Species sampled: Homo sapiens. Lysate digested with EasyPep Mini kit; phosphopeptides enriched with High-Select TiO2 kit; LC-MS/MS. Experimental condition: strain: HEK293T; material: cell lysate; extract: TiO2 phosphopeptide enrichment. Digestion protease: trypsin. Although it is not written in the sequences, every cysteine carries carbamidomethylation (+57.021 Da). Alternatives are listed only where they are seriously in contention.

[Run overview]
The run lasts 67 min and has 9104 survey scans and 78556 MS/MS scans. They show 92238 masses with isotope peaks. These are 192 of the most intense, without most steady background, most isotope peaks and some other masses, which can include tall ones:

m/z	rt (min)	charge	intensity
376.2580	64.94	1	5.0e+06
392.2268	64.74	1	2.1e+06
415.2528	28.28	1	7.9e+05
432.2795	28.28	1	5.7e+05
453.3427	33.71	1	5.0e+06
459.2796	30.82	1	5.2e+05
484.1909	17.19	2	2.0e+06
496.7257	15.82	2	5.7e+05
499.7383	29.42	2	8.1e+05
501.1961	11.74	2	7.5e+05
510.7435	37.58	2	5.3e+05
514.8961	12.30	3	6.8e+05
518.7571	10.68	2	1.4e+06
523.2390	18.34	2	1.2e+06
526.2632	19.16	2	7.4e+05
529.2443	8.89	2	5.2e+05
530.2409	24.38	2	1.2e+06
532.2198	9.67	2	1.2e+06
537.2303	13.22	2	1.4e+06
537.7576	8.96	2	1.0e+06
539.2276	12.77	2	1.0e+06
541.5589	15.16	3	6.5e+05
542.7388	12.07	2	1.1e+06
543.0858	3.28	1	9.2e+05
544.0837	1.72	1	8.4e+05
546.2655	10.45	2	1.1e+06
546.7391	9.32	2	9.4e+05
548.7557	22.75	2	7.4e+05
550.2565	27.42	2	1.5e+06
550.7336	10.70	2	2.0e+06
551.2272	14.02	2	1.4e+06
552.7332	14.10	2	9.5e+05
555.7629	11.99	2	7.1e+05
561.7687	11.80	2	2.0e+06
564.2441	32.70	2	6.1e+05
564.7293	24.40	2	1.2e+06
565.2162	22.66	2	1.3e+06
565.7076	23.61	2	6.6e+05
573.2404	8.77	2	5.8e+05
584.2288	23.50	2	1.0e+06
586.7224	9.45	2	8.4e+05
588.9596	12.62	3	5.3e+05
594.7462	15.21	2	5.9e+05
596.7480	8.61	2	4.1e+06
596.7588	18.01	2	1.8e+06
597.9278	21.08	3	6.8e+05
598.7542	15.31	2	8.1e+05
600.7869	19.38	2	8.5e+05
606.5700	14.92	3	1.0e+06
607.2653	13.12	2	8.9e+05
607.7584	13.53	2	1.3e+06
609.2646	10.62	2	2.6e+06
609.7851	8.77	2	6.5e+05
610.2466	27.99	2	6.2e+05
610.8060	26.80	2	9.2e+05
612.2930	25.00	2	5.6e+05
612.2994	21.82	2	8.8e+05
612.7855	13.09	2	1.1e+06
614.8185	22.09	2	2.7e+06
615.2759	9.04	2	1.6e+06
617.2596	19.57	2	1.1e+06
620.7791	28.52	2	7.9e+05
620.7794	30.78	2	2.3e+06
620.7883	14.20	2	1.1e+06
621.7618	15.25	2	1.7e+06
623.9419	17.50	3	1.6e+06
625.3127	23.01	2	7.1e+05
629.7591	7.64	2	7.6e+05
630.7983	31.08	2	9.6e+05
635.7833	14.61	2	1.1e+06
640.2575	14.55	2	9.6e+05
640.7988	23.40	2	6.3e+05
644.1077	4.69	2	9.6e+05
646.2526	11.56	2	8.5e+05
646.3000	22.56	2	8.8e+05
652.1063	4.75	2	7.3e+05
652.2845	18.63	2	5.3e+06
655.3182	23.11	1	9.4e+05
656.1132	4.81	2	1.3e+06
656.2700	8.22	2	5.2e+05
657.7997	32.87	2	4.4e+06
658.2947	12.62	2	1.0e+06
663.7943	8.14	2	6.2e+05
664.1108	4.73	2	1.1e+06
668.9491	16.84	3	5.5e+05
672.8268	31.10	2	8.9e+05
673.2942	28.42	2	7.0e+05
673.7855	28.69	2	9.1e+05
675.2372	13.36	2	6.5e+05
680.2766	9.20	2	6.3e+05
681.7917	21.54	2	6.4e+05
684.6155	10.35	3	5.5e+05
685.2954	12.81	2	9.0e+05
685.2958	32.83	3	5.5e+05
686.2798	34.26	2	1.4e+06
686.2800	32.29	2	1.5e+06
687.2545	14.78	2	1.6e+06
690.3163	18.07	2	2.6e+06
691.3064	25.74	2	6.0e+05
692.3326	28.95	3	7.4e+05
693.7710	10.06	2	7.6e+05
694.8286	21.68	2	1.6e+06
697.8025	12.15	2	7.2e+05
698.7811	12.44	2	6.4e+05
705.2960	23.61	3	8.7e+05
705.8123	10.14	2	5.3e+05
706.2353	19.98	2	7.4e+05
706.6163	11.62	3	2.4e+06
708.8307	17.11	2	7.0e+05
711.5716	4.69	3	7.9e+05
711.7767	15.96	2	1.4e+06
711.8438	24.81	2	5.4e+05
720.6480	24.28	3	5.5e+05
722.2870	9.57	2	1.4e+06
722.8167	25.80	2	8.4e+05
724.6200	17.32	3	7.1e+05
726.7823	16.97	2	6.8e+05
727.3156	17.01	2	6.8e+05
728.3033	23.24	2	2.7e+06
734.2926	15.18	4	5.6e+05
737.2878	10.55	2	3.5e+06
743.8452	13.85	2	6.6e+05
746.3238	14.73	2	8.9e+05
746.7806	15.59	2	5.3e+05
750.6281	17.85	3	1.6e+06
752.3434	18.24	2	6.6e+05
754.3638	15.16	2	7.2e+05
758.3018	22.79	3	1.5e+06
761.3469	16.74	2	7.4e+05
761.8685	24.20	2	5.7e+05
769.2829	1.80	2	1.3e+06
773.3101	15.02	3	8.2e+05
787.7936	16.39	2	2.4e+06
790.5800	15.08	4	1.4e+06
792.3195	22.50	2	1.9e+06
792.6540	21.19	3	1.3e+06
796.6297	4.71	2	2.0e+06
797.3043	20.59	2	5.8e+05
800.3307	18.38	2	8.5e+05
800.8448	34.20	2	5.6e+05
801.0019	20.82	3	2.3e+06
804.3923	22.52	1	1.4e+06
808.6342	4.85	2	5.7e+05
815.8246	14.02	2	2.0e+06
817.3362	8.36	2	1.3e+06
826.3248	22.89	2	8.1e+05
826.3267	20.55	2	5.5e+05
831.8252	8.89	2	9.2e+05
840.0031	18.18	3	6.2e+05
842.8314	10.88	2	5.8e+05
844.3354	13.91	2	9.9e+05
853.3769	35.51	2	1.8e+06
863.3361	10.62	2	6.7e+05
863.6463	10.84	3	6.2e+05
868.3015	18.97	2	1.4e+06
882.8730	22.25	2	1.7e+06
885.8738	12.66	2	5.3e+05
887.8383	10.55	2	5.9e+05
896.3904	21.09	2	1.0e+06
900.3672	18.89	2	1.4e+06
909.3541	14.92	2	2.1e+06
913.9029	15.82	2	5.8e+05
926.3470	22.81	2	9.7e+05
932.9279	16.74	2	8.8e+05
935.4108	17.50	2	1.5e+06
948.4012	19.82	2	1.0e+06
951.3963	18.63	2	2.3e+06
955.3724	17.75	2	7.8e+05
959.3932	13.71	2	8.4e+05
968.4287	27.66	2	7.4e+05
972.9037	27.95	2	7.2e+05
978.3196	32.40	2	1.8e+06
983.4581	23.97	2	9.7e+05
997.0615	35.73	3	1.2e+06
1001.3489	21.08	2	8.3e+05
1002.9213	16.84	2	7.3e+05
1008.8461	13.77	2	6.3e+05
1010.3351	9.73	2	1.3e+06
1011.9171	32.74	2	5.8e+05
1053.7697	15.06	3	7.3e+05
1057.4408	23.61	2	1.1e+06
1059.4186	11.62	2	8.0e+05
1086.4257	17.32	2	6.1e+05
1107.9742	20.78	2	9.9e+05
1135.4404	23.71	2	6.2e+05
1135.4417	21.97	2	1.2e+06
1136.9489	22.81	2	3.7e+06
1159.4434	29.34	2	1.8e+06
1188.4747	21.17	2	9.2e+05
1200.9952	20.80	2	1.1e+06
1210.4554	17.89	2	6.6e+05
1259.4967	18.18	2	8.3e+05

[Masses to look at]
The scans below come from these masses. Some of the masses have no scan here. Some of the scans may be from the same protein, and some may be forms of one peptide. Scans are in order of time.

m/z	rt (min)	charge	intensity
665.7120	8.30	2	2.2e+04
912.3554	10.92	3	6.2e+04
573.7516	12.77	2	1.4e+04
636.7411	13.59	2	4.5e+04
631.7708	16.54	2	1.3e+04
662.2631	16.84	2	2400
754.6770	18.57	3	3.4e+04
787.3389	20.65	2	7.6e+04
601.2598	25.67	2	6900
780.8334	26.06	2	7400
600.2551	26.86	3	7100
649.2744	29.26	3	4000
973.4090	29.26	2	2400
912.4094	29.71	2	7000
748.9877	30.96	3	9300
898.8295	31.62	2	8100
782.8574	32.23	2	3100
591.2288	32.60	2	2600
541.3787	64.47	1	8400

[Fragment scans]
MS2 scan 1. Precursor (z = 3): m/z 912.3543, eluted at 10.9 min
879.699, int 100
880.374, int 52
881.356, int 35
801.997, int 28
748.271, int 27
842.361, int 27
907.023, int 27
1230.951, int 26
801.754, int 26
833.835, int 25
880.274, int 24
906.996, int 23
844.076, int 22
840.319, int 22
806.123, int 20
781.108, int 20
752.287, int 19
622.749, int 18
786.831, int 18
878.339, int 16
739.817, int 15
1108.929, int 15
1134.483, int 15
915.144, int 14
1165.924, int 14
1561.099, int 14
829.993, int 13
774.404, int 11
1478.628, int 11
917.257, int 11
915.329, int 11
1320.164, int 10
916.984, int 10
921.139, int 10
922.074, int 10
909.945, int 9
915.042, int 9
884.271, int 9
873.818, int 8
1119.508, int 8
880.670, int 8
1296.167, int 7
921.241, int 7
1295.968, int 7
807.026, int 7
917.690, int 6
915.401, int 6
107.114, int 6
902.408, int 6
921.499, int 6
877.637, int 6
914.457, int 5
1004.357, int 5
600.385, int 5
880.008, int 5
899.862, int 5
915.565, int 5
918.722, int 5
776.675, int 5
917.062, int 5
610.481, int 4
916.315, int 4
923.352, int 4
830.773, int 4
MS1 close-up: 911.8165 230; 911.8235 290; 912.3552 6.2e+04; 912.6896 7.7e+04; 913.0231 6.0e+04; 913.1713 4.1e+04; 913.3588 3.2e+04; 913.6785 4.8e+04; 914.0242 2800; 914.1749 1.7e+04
Candidate: DTDS[Phospho]DREAGTETGGENNDKEEEEK, 30% or DT[Phospho]DSDREAGTETGGENNDKEEEEK, 15% or DTDSDREAGT[Phospho]ETGGENNDKEEEEK, 15%
These differ only in where the modification sits.
Source protein: Histone-lysine N-methyltransferase EZH2 (EZH2, Q15910), if the peptide is right
Annotation for the first candidate: 1134.483 = y9 | 1478.628 = y13 | 739.817 = y13++ | 915.329 = b17++ | 1165.924 = b21++ | 879.699 = p-H3PO4+++

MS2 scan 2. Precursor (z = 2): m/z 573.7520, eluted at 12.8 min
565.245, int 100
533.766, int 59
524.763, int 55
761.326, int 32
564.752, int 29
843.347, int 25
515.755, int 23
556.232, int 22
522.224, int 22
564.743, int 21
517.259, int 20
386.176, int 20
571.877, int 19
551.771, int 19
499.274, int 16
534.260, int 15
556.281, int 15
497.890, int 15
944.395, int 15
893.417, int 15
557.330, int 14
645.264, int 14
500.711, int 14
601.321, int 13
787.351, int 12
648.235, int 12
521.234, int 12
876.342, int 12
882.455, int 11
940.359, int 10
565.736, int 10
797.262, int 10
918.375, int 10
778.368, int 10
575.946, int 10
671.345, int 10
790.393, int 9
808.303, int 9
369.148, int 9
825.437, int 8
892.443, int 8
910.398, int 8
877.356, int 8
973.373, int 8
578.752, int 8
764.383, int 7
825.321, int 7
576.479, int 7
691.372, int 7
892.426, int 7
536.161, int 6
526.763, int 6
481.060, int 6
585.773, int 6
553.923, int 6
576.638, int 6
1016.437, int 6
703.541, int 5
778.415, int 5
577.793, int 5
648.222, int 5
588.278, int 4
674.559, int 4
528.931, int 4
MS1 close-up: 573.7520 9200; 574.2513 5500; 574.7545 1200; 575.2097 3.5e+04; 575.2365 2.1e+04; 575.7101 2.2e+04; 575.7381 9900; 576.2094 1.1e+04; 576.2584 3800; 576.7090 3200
Candidate: NRDLTY[Phospho]ER, 95%
Source protein: Zinc finger MYM-type protein 4 (ZMYM4, Q5VZL5)
Annotation: 648.235 = y4 | 761.326 = y5 | 876.342 = y6 | 386.176 = b3 | 843.347 = b6 | 369.148 = b3-NH3 | 825.321 = b6-H2O | 524.763 = p-H3PO4++ | 564.743 = p-H2O++ | 565.245 = p-NH3++

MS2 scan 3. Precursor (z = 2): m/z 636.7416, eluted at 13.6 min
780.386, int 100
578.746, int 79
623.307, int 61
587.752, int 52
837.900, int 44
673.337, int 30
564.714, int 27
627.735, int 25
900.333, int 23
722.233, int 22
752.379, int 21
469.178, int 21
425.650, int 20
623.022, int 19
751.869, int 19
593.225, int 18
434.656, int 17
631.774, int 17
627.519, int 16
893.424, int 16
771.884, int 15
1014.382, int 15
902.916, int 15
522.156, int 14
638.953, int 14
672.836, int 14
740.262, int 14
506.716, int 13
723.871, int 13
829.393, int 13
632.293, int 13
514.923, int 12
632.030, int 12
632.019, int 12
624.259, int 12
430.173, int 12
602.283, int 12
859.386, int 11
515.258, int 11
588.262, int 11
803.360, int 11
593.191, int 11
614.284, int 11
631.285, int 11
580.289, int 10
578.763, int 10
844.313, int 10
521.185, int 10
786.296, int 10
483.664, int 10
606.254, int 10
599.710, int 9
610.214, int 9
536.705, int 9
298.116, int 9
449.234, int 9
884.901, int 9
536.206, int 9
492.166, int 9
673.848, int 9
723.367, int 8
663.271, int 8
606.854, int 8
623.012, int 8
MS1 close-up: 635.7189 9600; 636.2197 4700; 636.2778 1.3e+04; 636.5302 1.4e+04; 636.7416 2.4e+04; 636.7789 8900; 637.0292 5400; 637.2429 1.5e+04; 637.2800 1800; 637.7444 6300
Candidate: SGGGGGGGGSS[Phospho]WGGR, 60% or SGGGGGGGGS[Phospho]SWGGR, 35%
These differ only in where the modification sits.
Source protein: Heterogeneous nuclear ribonucleoprotein A0 (HNRNPA0, Q13151)
Annotation for the first candidate: 786.296 = y7 | 900.333 = y9 | 1014.382 = y11 | 536.206 = y12++ | 564.714 = y13++ | 593.225 = y14++ | 430.173 = b7 | 859.386 = y10-H3PO4 | 298.116 = b5-H2O | 469.178 = b8-H2O | 587.752 = p-H3PO4++ | 627.735 = p-H2O++ | 536.705 = y12++ M+1

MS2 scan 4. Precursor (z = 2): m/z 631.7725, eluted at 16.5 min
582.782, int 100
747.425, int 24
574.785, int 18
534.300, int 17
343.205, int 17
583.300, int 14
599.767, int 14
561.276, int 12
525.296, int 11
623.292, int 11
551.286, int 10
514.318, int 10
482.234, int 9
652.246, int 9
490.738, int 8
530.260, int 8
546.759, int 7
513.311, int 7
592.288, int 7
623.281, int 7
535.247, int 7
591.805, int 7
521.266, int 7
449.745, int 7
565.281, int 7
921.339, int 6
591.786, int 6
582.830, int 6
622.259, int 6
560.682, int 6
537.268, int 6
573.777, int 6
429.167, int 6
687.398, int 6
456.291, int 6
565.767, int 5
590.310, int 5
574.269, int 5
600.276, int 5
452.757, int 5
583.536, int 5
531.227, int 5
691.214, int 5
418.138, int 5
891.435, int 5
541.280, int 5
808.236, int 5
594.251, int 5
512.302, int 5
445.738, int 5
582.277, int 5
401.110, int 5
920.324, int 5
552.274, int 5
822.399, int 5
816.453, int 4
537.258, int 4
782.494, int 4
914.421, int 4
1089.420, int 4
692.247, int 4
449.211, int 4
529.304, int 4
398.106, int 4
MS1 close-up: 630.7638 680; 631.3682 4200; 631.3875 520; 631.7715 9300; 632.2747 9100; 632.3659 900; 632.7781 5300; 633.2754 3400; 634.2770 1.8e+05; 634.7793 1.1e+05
Candidate: SNM[Oxidation]S[Phospho]PHGLPAR, 99%
Source protein: Metastasis-associated protein MTA1 (MTA1, Q13330)
Annotation: 343.205 = y3 | 456.291 = y4 | 513.311 = y5 | 747.425 = y7 | 914.421 = y8 | 531.227 = y9++ | 920.324 = b8 | 816.453 = y8-H3PO4 | 482.234 = y9-H3PO4++ | 418.138 = b4-H3PO4 | 652.246 = b6-H3PO4 | 582.782 = p-H3PO4++ | 599.767 = p-CH4SO++

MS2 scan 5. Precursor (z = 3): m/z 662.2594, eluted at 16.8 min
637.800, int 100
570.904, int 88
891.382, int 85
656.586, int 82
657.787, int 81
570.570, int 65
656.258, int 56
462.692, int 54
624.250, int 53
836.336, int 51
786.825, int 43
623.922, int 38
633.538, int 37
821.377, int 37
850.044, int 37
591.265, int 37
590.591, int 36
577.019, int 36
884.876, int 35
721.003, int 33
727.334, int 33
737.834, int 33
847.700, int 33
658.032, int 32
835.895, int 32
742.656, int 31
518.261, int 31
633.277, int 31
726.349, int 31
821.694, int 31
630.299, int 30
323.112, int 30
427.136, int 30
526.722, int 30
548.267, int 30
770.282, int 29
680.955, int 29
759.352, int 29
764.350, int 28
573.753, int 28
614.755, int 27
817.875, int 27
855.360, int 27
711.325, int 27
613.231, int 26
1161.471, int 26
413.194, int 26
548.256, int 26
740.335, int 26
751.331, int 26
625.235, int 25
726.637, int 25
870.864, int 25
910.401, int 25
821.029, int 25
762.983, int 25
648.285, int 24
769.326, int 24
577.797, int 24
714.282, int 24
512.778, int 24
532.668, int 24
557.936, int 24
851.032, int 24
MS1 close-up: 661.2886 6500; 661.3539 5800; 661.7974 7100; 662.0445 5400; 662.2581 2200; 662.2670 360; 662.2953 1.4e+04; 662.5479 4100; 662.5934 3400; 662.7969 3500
Candidate: DCHEEVYAGSHQY[Phospho]PGR, 75% or DCHEEVY[Phospho]AGSHQYPGR, 10%
These differ only in where the modification sits.
Source protein: Golgi resident protein GCP60 (ACBD3, Q9H3P7)
Annotation for the first candidate: 462.692 = y7++ | 526.722 = y9++ | 657.787 = y11++ | 786.825 = y13++ | 855.360 = y14++ | 623.922 = y15+++ | 770.282 = b6 | 656.258 = p-H2O+++ | 656.586 = p-NH3+++

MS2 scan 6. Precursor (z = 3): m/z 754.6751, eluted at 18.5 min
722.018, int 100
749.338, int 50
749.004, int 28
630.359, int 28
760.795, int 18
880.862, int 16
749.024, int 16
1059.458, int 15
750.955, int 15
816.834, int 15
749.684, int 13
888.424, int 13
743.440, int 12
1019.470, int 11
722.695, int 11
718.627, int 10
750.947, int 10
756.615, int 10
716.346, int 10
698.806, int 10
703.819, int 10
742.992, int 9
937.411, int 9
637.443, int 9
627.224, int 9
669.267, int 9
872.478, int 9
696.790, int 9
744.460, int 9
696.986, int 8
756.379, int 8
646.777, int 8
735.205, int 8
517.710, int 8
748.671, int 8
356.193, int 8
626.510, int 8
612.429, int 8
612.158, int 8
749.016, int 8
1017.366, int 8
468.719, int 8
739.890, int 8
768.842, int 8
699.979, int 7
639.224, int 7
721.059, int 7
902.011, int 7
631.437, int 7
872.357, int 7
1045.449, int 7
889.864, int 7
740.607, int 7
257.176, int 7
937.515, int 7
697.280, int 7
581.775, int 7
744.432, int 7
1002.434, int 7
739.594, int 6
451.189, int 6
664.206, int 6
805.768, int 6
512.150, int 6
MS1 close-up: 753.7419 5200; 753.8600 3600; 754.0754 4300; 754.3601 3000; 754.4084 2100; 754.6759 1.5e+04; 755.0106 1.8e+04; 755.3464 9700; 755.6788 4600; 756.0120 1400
Candidate: RVTQHES[Phospho]DNENEIQIQNK, 75% or RVT[Phospho]QHESDNENEIQIQNK, 15%
These differ only in where the modification sits.
Source protein: Zinc finger MYM-type protein 4 (ZMYM4, Q5VZL5)
Annotation for the first candidate: 630.359 = y5 | 743.440 = y6 | 872.478 = y7 | 816.834 = b13++ | 880.862 = b14++ | 937.411 = b15++ | 451.189 = b7-NH3++ | 646.777 = b11-H3PO4++ | 872.357 = b14-NH3++ | 888.424 = b15-H3PO4++ | 722.018 = p-H3PO4+++ | 748.671 = p-H2O+++ | 749.004 = p-NH3+++ | 356.193 = int. IQN | 749.338 = p-NH3+++ M+1

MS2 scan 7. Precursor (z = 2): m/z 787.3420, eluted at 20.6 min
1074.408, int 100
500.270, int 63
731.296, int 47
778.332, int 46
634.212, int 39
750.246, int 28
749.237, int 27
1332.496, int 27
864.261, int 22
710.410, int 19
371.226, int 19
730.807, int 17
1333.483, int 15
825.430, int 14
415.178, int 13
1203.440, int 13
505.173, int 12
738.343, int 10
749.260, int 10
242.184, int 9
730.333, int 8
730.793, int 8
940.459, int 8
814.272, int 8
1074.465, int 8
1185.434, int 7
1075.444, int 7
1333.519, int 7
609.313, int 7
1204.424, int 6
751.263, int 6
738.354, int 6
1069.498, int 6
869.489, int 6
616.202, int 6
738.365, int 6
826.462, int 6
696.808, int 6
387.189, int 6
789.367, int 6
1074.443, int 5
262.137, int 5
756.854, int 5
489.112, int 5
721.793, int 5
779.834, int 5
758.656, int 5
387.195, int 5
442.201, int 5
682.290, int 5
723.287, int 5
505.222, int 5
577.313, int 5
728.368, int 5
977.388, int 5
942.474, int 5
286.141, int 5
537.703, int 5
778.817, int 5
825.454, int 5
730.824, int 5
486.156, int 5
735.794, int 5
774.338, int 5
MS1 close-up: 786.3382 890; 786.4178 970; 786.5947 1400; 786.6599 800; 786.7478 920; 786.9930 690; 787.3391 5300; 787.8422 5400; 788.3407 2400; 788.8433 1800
Candidate: IKEEPLDDEY[Phospho]DK, 99%
Source protein: Zinc finger MYM-type protein 4 (ZMYM4, Q5VZL5)
Annotation: 262.137 = y2 | 505.173 = y3 | 634.212 = y4 | 749.237 = y5 | 864.261 = y6 | 1074.408 = y8 | 537.703 = y8++ | 1203.440 = y9 | 1332.496 = y10 | 730.793 = y11++ | 242.184 = b2 | 371.226 = b3 | 500.270 = b4 | 710.410 = b6 | 825.430 = b7 | 940.459 = b8 | 1069.498 = b9 | 616.202 = y4-H2O | 1185.434 = y9-H2O | 721.793 = y11-H2O++ | 738.343 = p-H3PO4++ | 778.332 = p-H2O++ | 778.817 = p-NH3++ | 387.189 = int. KEE

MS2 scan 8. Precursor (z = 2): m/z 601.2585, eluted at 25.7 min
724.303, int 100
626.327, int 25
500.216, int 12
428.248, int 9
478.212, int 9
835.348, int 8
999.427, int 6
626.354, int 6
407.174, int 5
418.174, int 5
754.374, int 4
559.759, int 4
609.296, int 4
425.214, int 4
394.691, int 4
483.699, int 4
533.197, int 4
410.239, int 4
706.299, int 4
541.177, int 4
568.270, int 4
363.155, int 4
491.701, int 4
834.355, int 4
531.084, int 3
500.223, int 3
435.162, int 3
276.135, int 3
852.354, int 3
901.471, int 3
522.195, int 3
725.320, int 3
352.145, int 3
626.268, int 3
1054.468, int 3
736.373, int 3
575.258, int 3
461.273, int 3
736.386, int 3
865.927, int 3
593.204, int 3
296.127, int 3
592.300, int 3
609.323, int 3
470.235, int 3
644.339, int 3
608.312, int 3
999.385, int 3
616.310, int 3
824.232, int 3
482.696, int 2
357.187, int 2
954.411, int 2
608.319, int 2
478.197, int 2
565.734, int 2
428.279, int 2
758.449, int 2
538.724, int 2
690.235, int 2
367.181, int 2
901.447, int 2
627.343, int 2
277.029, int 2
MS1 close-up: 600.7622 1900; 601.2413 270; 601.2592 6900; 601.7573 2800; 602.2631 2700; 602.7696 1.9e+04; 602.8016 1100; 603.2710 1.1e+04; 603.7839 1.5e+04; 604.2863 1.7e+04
Candidate: AMFQPSS[Phospho]PTR, 80% or AMFQPS[Phospho]SPTR, 10% or AMFQPSSPT[Phospho]R, 10%
These differ only in where the modification sits.
Source protein: General transcription factor 3C polypeptide 2 (GTF3C2, Q8WUA4)
Annotation for the first candidate: 724.303 = y6 | 852.354 = y7 | 999.427 = y8 | 500.216 = y8++ | 565.734 = y9++ | 478.212 = b4 | 575.258 = b5 | 626.327 = y6-H3PO4 | 706.299 = y6-H2O | 754.374 = y7-H3PO4 | 834.355 = y7-H2O | 835.348 = y7-NH3 | 418.174 = y7-NH3++ | 901.447 = y8-H3PO4 | 491.701 = y8-NH3++ | 276.135 = int. FQ | 407.174 = int. MFQ

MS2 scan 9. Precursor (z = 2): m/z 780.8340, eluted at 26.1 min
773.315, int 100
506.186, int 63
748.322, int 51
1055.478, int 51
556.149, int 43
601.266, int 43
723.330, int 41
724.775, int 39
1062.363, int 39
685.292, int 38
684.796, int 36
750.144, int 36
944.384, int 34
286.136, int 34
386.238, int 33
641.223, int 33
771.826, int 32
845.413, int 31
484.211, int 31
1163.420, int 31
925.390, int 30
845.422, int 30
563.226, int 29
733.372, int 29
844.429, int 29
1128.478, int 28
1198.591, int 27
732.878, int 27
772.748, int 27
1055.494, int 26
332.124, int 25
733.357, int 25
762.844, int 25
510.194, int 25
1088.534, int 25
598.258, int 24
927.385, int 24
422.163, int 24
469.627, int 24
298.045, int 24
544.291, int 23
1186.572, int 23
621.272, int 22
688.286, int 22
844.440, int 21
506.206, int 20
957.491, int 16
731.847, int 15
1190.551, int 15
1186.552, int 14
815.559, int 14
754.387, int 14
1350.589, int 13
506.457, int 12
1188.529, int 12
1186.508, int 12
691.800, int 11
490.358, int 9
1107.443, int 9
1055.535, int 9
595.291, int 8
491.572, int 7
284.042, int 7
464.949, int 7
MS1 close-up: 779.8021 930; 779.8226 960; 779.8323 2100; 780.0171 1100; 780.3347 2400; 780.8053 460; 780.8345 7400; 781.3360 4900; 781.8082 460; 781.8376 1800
Candidate: SSAEMIENTNS[Phospho]LGK, 90%
Source protein: Zinc finger MYM-type protein 4 (ZMYM4, Q5VZL5)
Annotation: 484.211 = y4 | 598.258 = y5 | 1055.478 = y9 | 1186.508 = y10 | 506.186 = b5 | 748.322 = b7 | 386.238 = y4-H3PO4 | 844.429 = y8-H3PO4 | 957.491 = y9-H3PO4 | 1088.534 = y10-H3PO4 | 684.796 = y12-H2O++ | 685.292 = y12-NH3++ | 601.266 = b6-H2O | 731.847 = p-H3PO4++ | 771.826 = p-H2O++ | 332.124 = int. AEM

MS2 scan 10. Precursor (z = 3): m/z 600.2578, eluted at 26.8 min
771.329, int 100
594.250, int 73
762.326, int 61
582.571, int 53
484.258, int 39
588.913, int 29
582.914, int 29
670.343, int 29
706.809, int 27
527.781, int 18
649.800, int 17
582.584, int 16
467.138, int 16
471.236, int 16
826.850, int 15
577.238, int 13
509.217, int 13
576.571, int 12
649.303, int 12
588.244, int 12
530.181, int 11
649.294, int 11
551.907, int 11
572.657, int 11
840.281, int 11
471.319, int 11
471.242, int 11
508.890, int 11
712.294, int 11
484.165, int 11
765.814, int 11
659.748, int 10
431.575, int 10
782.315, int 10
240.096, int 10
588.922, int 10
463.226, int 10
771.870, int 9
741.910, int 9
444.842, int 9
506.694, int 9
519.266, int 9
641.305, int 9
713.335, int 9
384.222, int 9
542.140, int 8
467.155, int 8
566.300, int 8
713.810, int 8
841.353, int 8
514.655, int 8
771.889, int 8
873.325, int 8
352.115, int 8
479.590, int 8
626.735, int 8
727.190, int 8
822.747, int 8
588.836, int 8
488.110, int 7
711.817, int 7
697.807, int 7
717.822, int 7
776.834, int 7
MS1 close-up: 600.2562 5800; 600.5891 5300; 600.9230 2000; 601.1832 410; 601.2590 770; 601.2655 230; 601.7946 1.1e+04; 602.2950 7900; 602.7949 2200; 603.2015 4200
Candidate: EQEDY[Phospho]IRDWTAHR, 99%
Source protein: Centrosomal protein of 170 kDa (CEP170, Q5SW79) (or a close relative)
Annotation: 484.258 = y4 | 670.343 = y5 | 471.236 = y7++ | 527.781 = y8++ | 649.294 = y9++ | 706.809 = y10++ | 771.329 = y11++ | 519.266 = y8-NH3++ | 697.807 = y10-H2O++ | 762.326 = y11-H2O++ | 826.850 = y12-NH3++ | 240.096 = b2-H2O | 484.165 = b4-H2O | 727.190 = b5-H2O | 840.281 = b6-H2O | 594.250 = p-H2O+++ | 649.800 = y9++ M+1

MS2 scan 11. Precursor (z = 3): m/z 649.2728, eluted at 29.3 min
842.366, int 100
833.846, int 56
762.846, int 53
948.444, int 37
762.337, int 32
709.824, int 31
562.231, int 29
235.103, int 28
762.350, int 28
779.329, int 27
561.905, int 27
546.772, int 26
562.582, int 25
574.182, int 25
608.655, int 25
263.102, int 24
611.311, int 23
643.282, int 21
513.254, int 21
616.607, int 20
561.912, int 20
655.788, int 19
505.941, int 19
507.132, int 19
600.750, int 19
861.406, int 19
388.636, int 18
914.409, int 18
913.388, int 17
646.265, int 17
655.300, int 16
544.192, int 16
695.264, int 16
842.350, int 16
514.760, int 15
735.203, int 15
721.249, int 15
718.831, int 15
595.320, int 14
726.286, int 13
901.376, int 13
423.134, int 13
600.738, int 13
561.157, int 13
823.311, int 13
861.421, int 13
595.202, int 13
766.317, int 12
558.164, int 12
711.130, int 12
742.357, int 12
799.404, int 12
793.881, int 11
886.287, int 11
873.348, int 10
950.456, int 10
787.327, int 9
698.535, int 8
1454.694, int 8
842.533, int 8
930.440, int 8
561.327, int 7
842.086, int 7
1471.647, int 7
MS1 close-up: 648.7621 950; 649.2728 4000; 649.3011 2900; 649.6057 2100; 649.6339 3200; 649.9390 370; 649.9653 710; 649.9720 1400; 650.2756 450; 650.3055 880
Candidate: DFCSQSCLSTY[Phospho]ELKK, 90%
Source protein: Zinc finger MYM-type protein 4 (ZMYM4, Q5VZL5)
Annotation: 861.406 = y6 | 948.444 = y7 | 718.831 = y11++ | 762.350 = y12++ | 842.366 = y13++ | 561.912 = y13+++ | 263.102 = b2 | 423.134 = b3 | 742.357 = y5-H2O | 930.440 = y7-H2O | 709.824 = y11-H2O++ | 833.846 = y13-NH3++ | 616.607 = p-H3PO4+++ | 643.282 = p-H2O+++ | 561.157 = int. STY[Phospho]E

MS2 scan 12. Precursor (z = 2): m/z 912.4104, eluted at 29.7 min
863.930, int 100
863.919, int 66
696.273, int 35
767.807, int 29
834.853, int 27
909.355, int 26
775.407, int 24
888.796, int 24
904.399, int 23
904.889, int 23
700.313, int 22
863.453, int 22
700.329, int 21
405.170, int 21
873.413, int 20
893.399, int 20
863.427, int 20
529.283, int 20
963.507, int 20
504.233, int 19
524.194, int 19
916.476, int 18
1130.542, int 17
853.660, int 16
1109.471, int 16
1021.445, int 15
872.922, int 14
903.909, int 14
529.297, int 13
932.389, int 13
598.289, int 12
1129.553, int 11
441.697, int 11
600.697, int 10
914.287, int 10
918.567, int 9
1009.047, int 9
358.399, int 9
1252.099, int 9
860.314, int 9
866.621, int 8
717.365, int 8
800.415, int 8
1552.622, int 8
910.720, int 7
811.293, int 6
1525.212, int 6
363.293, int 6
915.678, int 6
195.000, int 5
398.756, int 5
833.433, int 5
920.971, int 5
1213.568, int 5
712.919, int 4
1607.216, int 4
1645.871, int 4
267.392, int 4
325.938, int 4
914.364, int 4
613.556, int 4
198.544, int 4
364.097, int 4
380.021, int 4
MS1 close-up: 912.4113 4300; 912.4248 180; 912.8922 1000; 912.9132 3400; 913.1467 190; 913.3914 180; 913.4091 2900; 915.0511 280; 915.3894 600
Candidate: DSGRLS[Phospho]PDLSVCGQPR, 80% or DS[Phospho]GRLSPDLSVCGQPR, 5%
These differ only in where the modification sits.
Source protein: Serine/threonine-protein kinase haspin (HASPIN, Q8TF76)
Annotation for the first candidate: 916.476 = y8 | 529.283 = b5 | 696.273 = b6 | 1021.445 = b9 | 1552.622 = b14 | 598.289 = b6-H3PO4 | 767.807 = b14-H2O++ | 863.427 = p-H3PO4++ | 903.909 = p-NH3++

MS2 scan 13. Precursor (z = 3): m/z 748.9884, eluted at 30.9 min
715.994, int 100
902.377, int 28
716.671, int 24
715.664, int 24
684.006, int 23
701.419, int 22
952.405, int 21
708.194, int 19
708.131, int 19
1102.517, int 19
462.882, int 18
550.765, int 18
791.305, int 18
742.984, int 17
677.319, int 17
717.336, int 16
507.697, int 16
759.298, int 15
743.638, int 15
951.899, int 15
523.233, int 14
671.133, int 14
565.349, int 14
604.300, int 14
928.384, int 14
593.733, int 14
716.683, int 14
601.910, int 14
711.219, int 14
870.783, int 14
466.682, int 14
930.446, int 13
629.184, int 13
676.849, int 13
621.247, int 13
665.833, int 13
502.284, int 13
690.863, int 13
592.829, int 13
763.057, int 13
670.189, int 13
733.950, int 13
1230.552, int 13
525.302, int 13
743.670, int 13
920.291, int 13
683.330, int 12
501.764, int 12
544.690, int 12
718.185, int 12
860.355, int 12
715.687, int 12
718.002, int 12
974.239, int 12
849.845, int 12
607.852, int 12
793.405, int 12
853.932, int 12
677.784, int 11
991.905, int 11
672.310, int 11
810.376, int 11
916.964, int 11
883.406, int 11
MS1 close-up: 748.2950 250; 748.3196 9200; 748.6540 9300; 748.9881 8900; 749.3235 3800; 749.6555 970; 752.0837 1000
Candidate: DNLVSS[Phospho]IHTDDS[Phospho]LEVERR, 15% or DNLVS[Phospho]S[Phospho]IHTDDSLEVERR, 15% or DNLVSS[Phospho]IHT[Phospho]DDSLEVERR, 10% or DNLVS[Phospho]SIHTDDS[Phospho]LEVERR, 10%
These differ only in where the modification sits.
Source protein: Zinc finger MYM-type protein 4 (ZMYM4, Q5VZL5), if the peptide is right
Annotation for the first candidate: 902.377 = y14++ | 951.899 = y15++ | 550.765 = y9-H3PO4++ | 849.845 = y13-H2O++ | 928.384 = b8-H2O | 742.984 = p-H2O+++ | 952.405 = y15++ M+1

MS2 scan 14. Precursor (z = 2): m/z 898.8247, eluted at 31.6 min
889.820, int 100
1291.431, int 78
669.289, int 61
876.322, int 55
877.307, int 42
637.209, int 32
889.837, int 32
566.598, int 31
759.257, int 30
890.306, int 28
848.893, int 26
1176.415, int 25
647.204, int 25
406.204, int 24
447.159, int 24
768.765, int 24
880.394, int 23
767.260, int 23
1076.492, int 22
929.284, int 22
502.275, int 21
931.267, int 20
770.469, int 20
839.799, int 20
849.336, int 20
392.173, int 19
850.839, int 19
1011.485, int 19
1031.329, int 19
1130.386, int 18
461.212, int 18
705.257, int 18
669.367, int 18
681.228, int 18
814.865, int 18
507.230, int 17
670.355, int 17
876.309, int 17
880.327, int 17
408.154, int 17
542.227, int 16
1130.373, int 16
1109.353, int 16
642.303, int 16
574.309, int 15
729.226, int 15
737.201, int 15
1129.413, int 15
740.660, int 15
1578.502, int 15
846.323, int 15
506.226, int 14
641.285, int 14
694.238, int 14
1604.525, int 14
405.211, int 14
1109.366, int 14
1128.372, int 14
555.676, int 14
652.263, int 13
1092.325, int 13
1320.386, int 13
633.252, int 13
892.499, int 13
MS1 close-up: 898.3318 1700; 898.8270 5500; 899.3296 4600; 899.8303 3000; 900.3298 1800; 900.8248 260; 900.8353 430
Candidate: no reliable match

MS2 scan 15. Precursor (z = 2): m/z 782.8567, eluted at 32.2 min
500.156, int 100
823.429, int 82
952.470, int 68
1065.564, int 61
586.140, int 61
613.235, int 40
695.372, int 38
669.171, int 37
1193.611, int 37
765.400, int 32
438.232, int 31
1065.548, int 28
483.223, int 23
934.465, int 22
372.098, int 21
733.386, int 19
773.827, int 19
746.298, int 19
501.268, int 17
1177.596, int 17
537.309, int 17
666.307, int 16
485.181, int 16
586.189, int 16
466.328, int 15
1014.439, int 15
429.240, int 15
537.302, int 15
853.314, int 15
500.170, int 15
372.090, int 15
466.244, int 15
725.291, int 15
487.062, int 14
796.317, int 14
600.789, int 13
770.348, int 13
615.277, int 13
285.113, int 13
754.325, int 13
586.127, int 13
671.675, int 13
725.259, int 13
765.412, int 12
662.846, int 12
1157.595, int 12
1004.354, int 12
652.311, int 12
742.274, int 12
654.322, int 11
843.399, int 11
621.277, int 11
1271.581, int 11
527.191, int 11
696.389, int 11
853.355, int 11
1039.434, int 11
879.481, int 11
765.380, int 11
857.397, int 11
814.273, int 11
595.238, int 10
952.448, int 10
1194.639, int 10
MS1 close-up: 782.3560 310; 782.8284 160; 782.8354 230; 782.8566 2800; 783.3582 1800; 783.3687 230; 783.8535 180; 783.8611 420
Candidate: Y[Phospho]QQLEGAGTVFGSK, 99%
Source protein: Myb/SANT-like DNA-binding domain-containing protein 2 (MSANTD2, Q6P1R3)
Annotation: 438.232 = y4 | 537.302 = y5 | 695.372 = y7 | 823.429 = y9 | 952.470 = y10 | 1065.564 = y11 | 1193.611 = y12 | 372.098 = b2 | 500.156 = b3 | 613.235 = b4 | 742.274 = b5 | 934.465 = y10-H2O | 595.238 = b4-H2O | 725.259 = b5-NH3 | 853.314 = b7-NH3

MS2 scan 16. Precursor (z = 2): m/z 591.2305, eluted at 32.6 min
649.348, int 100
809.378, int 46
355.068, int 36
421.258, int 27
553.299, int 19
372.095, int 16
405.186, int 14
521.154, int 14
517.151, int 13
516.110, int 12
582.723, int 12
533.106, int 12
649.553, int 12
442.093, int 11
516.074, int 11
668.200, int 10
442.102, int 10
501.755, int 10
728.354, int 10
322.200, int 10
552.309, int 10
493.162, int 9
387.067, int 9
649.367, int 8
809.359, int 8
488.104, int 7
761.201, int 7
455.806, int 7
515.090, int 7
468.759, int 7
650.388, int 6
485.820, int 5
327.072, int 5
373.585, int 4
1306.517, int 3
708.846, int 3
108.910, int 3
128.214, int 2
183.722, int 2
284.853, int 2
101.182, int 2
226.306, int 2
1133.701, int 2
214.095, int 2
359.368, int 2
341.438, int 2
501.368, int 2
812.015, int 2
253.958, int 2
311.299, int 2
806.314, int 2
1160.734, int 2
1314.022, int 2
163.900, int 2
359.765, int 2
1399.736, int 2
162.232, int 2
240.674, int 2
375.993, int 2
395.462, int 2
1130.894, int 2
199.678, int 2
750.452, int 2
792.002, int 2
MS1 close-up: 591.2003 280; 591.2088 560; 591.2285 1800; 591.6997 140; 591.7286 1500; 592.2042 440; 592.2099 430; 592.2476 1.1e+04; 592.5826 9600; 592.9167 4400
Candidate: EY[Phospho]CPMVFR, 90%
Source protein: Phosphatidylinositol 5-phosphate 4-kinase type-2 alpha (PIP4K2A, P48426) (or a close relative)
Annotation: 421.258 = y3 | 649.348 = y5 | 809.378 = y6 | 405.186 = y6++ | 533.106 = b3 | 761.201 = b5 | 355.068 = b2-H2O | 515.090 = b3-H2O | 582.723 = p-NH3++

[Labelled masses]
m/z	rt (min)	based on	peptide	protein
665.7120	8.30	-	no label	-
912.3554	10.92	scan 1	DTDS[Phospho]DREAGTETGGENNDKEEEEK (only a guess)	EZH2, if the peptide is right
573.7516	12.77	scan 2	NRDLTY[Phospho]ER	ZMYM4
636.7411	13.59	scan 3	SGGGGGGGGSS[Phospho]WGGR (site uncertain)	HNRNPA0
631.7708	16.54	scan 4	SNM[Oxidation]S[Phospho]PHGLPAR	MTA1
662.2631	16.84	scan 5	DCHEEVYAGSHQY[Phospho]PGR (site uncertain)	ACBD3
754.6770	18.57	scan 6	RVTQHES[Phospho]DNENEIQIQNK (site uncertain)	ZMYM4
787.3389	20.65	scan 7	IKEEPLDDEY[Phospho]DK	ZMYM4
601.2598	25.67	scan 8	AMFQPSS[Phospho]PTR (site uncertain)	GTF3C2
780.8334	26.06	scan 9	SSAEMIENTNS[Phospho]LGK	ZMYM4
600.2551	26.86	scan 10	EQEDY[Phospho]IRDWTAHR	CEP170 (or a close relative)
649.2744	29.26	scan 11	DFCSQSCLSTY[Phospho]ELKK	ZMYM4
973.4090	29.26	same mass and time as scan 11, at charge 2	DFCSQSCLSTY[Phospho]ELKK	ZMYM4
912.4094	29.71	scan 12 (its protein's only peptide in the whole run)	DSGRLS[Phospho]PDLSVCGQPR (site uncertain)	HASPIN (rests on one peptide)
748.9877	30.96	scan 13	DNLVSS[Phospho]IHTDDS[Phospho]LEVERR (only a guess)	ZMYM4, if the peptide is right
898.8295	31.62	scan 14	no label	-
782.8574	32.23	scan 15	Y[Phospho]QQLEGAGTVFGSK	MSANTD2
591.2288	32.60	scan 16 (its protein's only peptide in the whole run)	EY[Phospho]CPMVFR	PIP4K2A (or a close relative) (rests on one peptide)
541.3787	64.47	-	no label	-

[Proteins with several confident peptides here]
- Scans 2, 6, 7, 9 and 11: 5 peptides of Zinc finger MYM-type protein 4 (ZMYM4, Q5VZL5). These scans cover residues 116-133, 172-179, 249-260, 415-429 and 539-552 of its 1548 residues. Scan 13 may belong here too.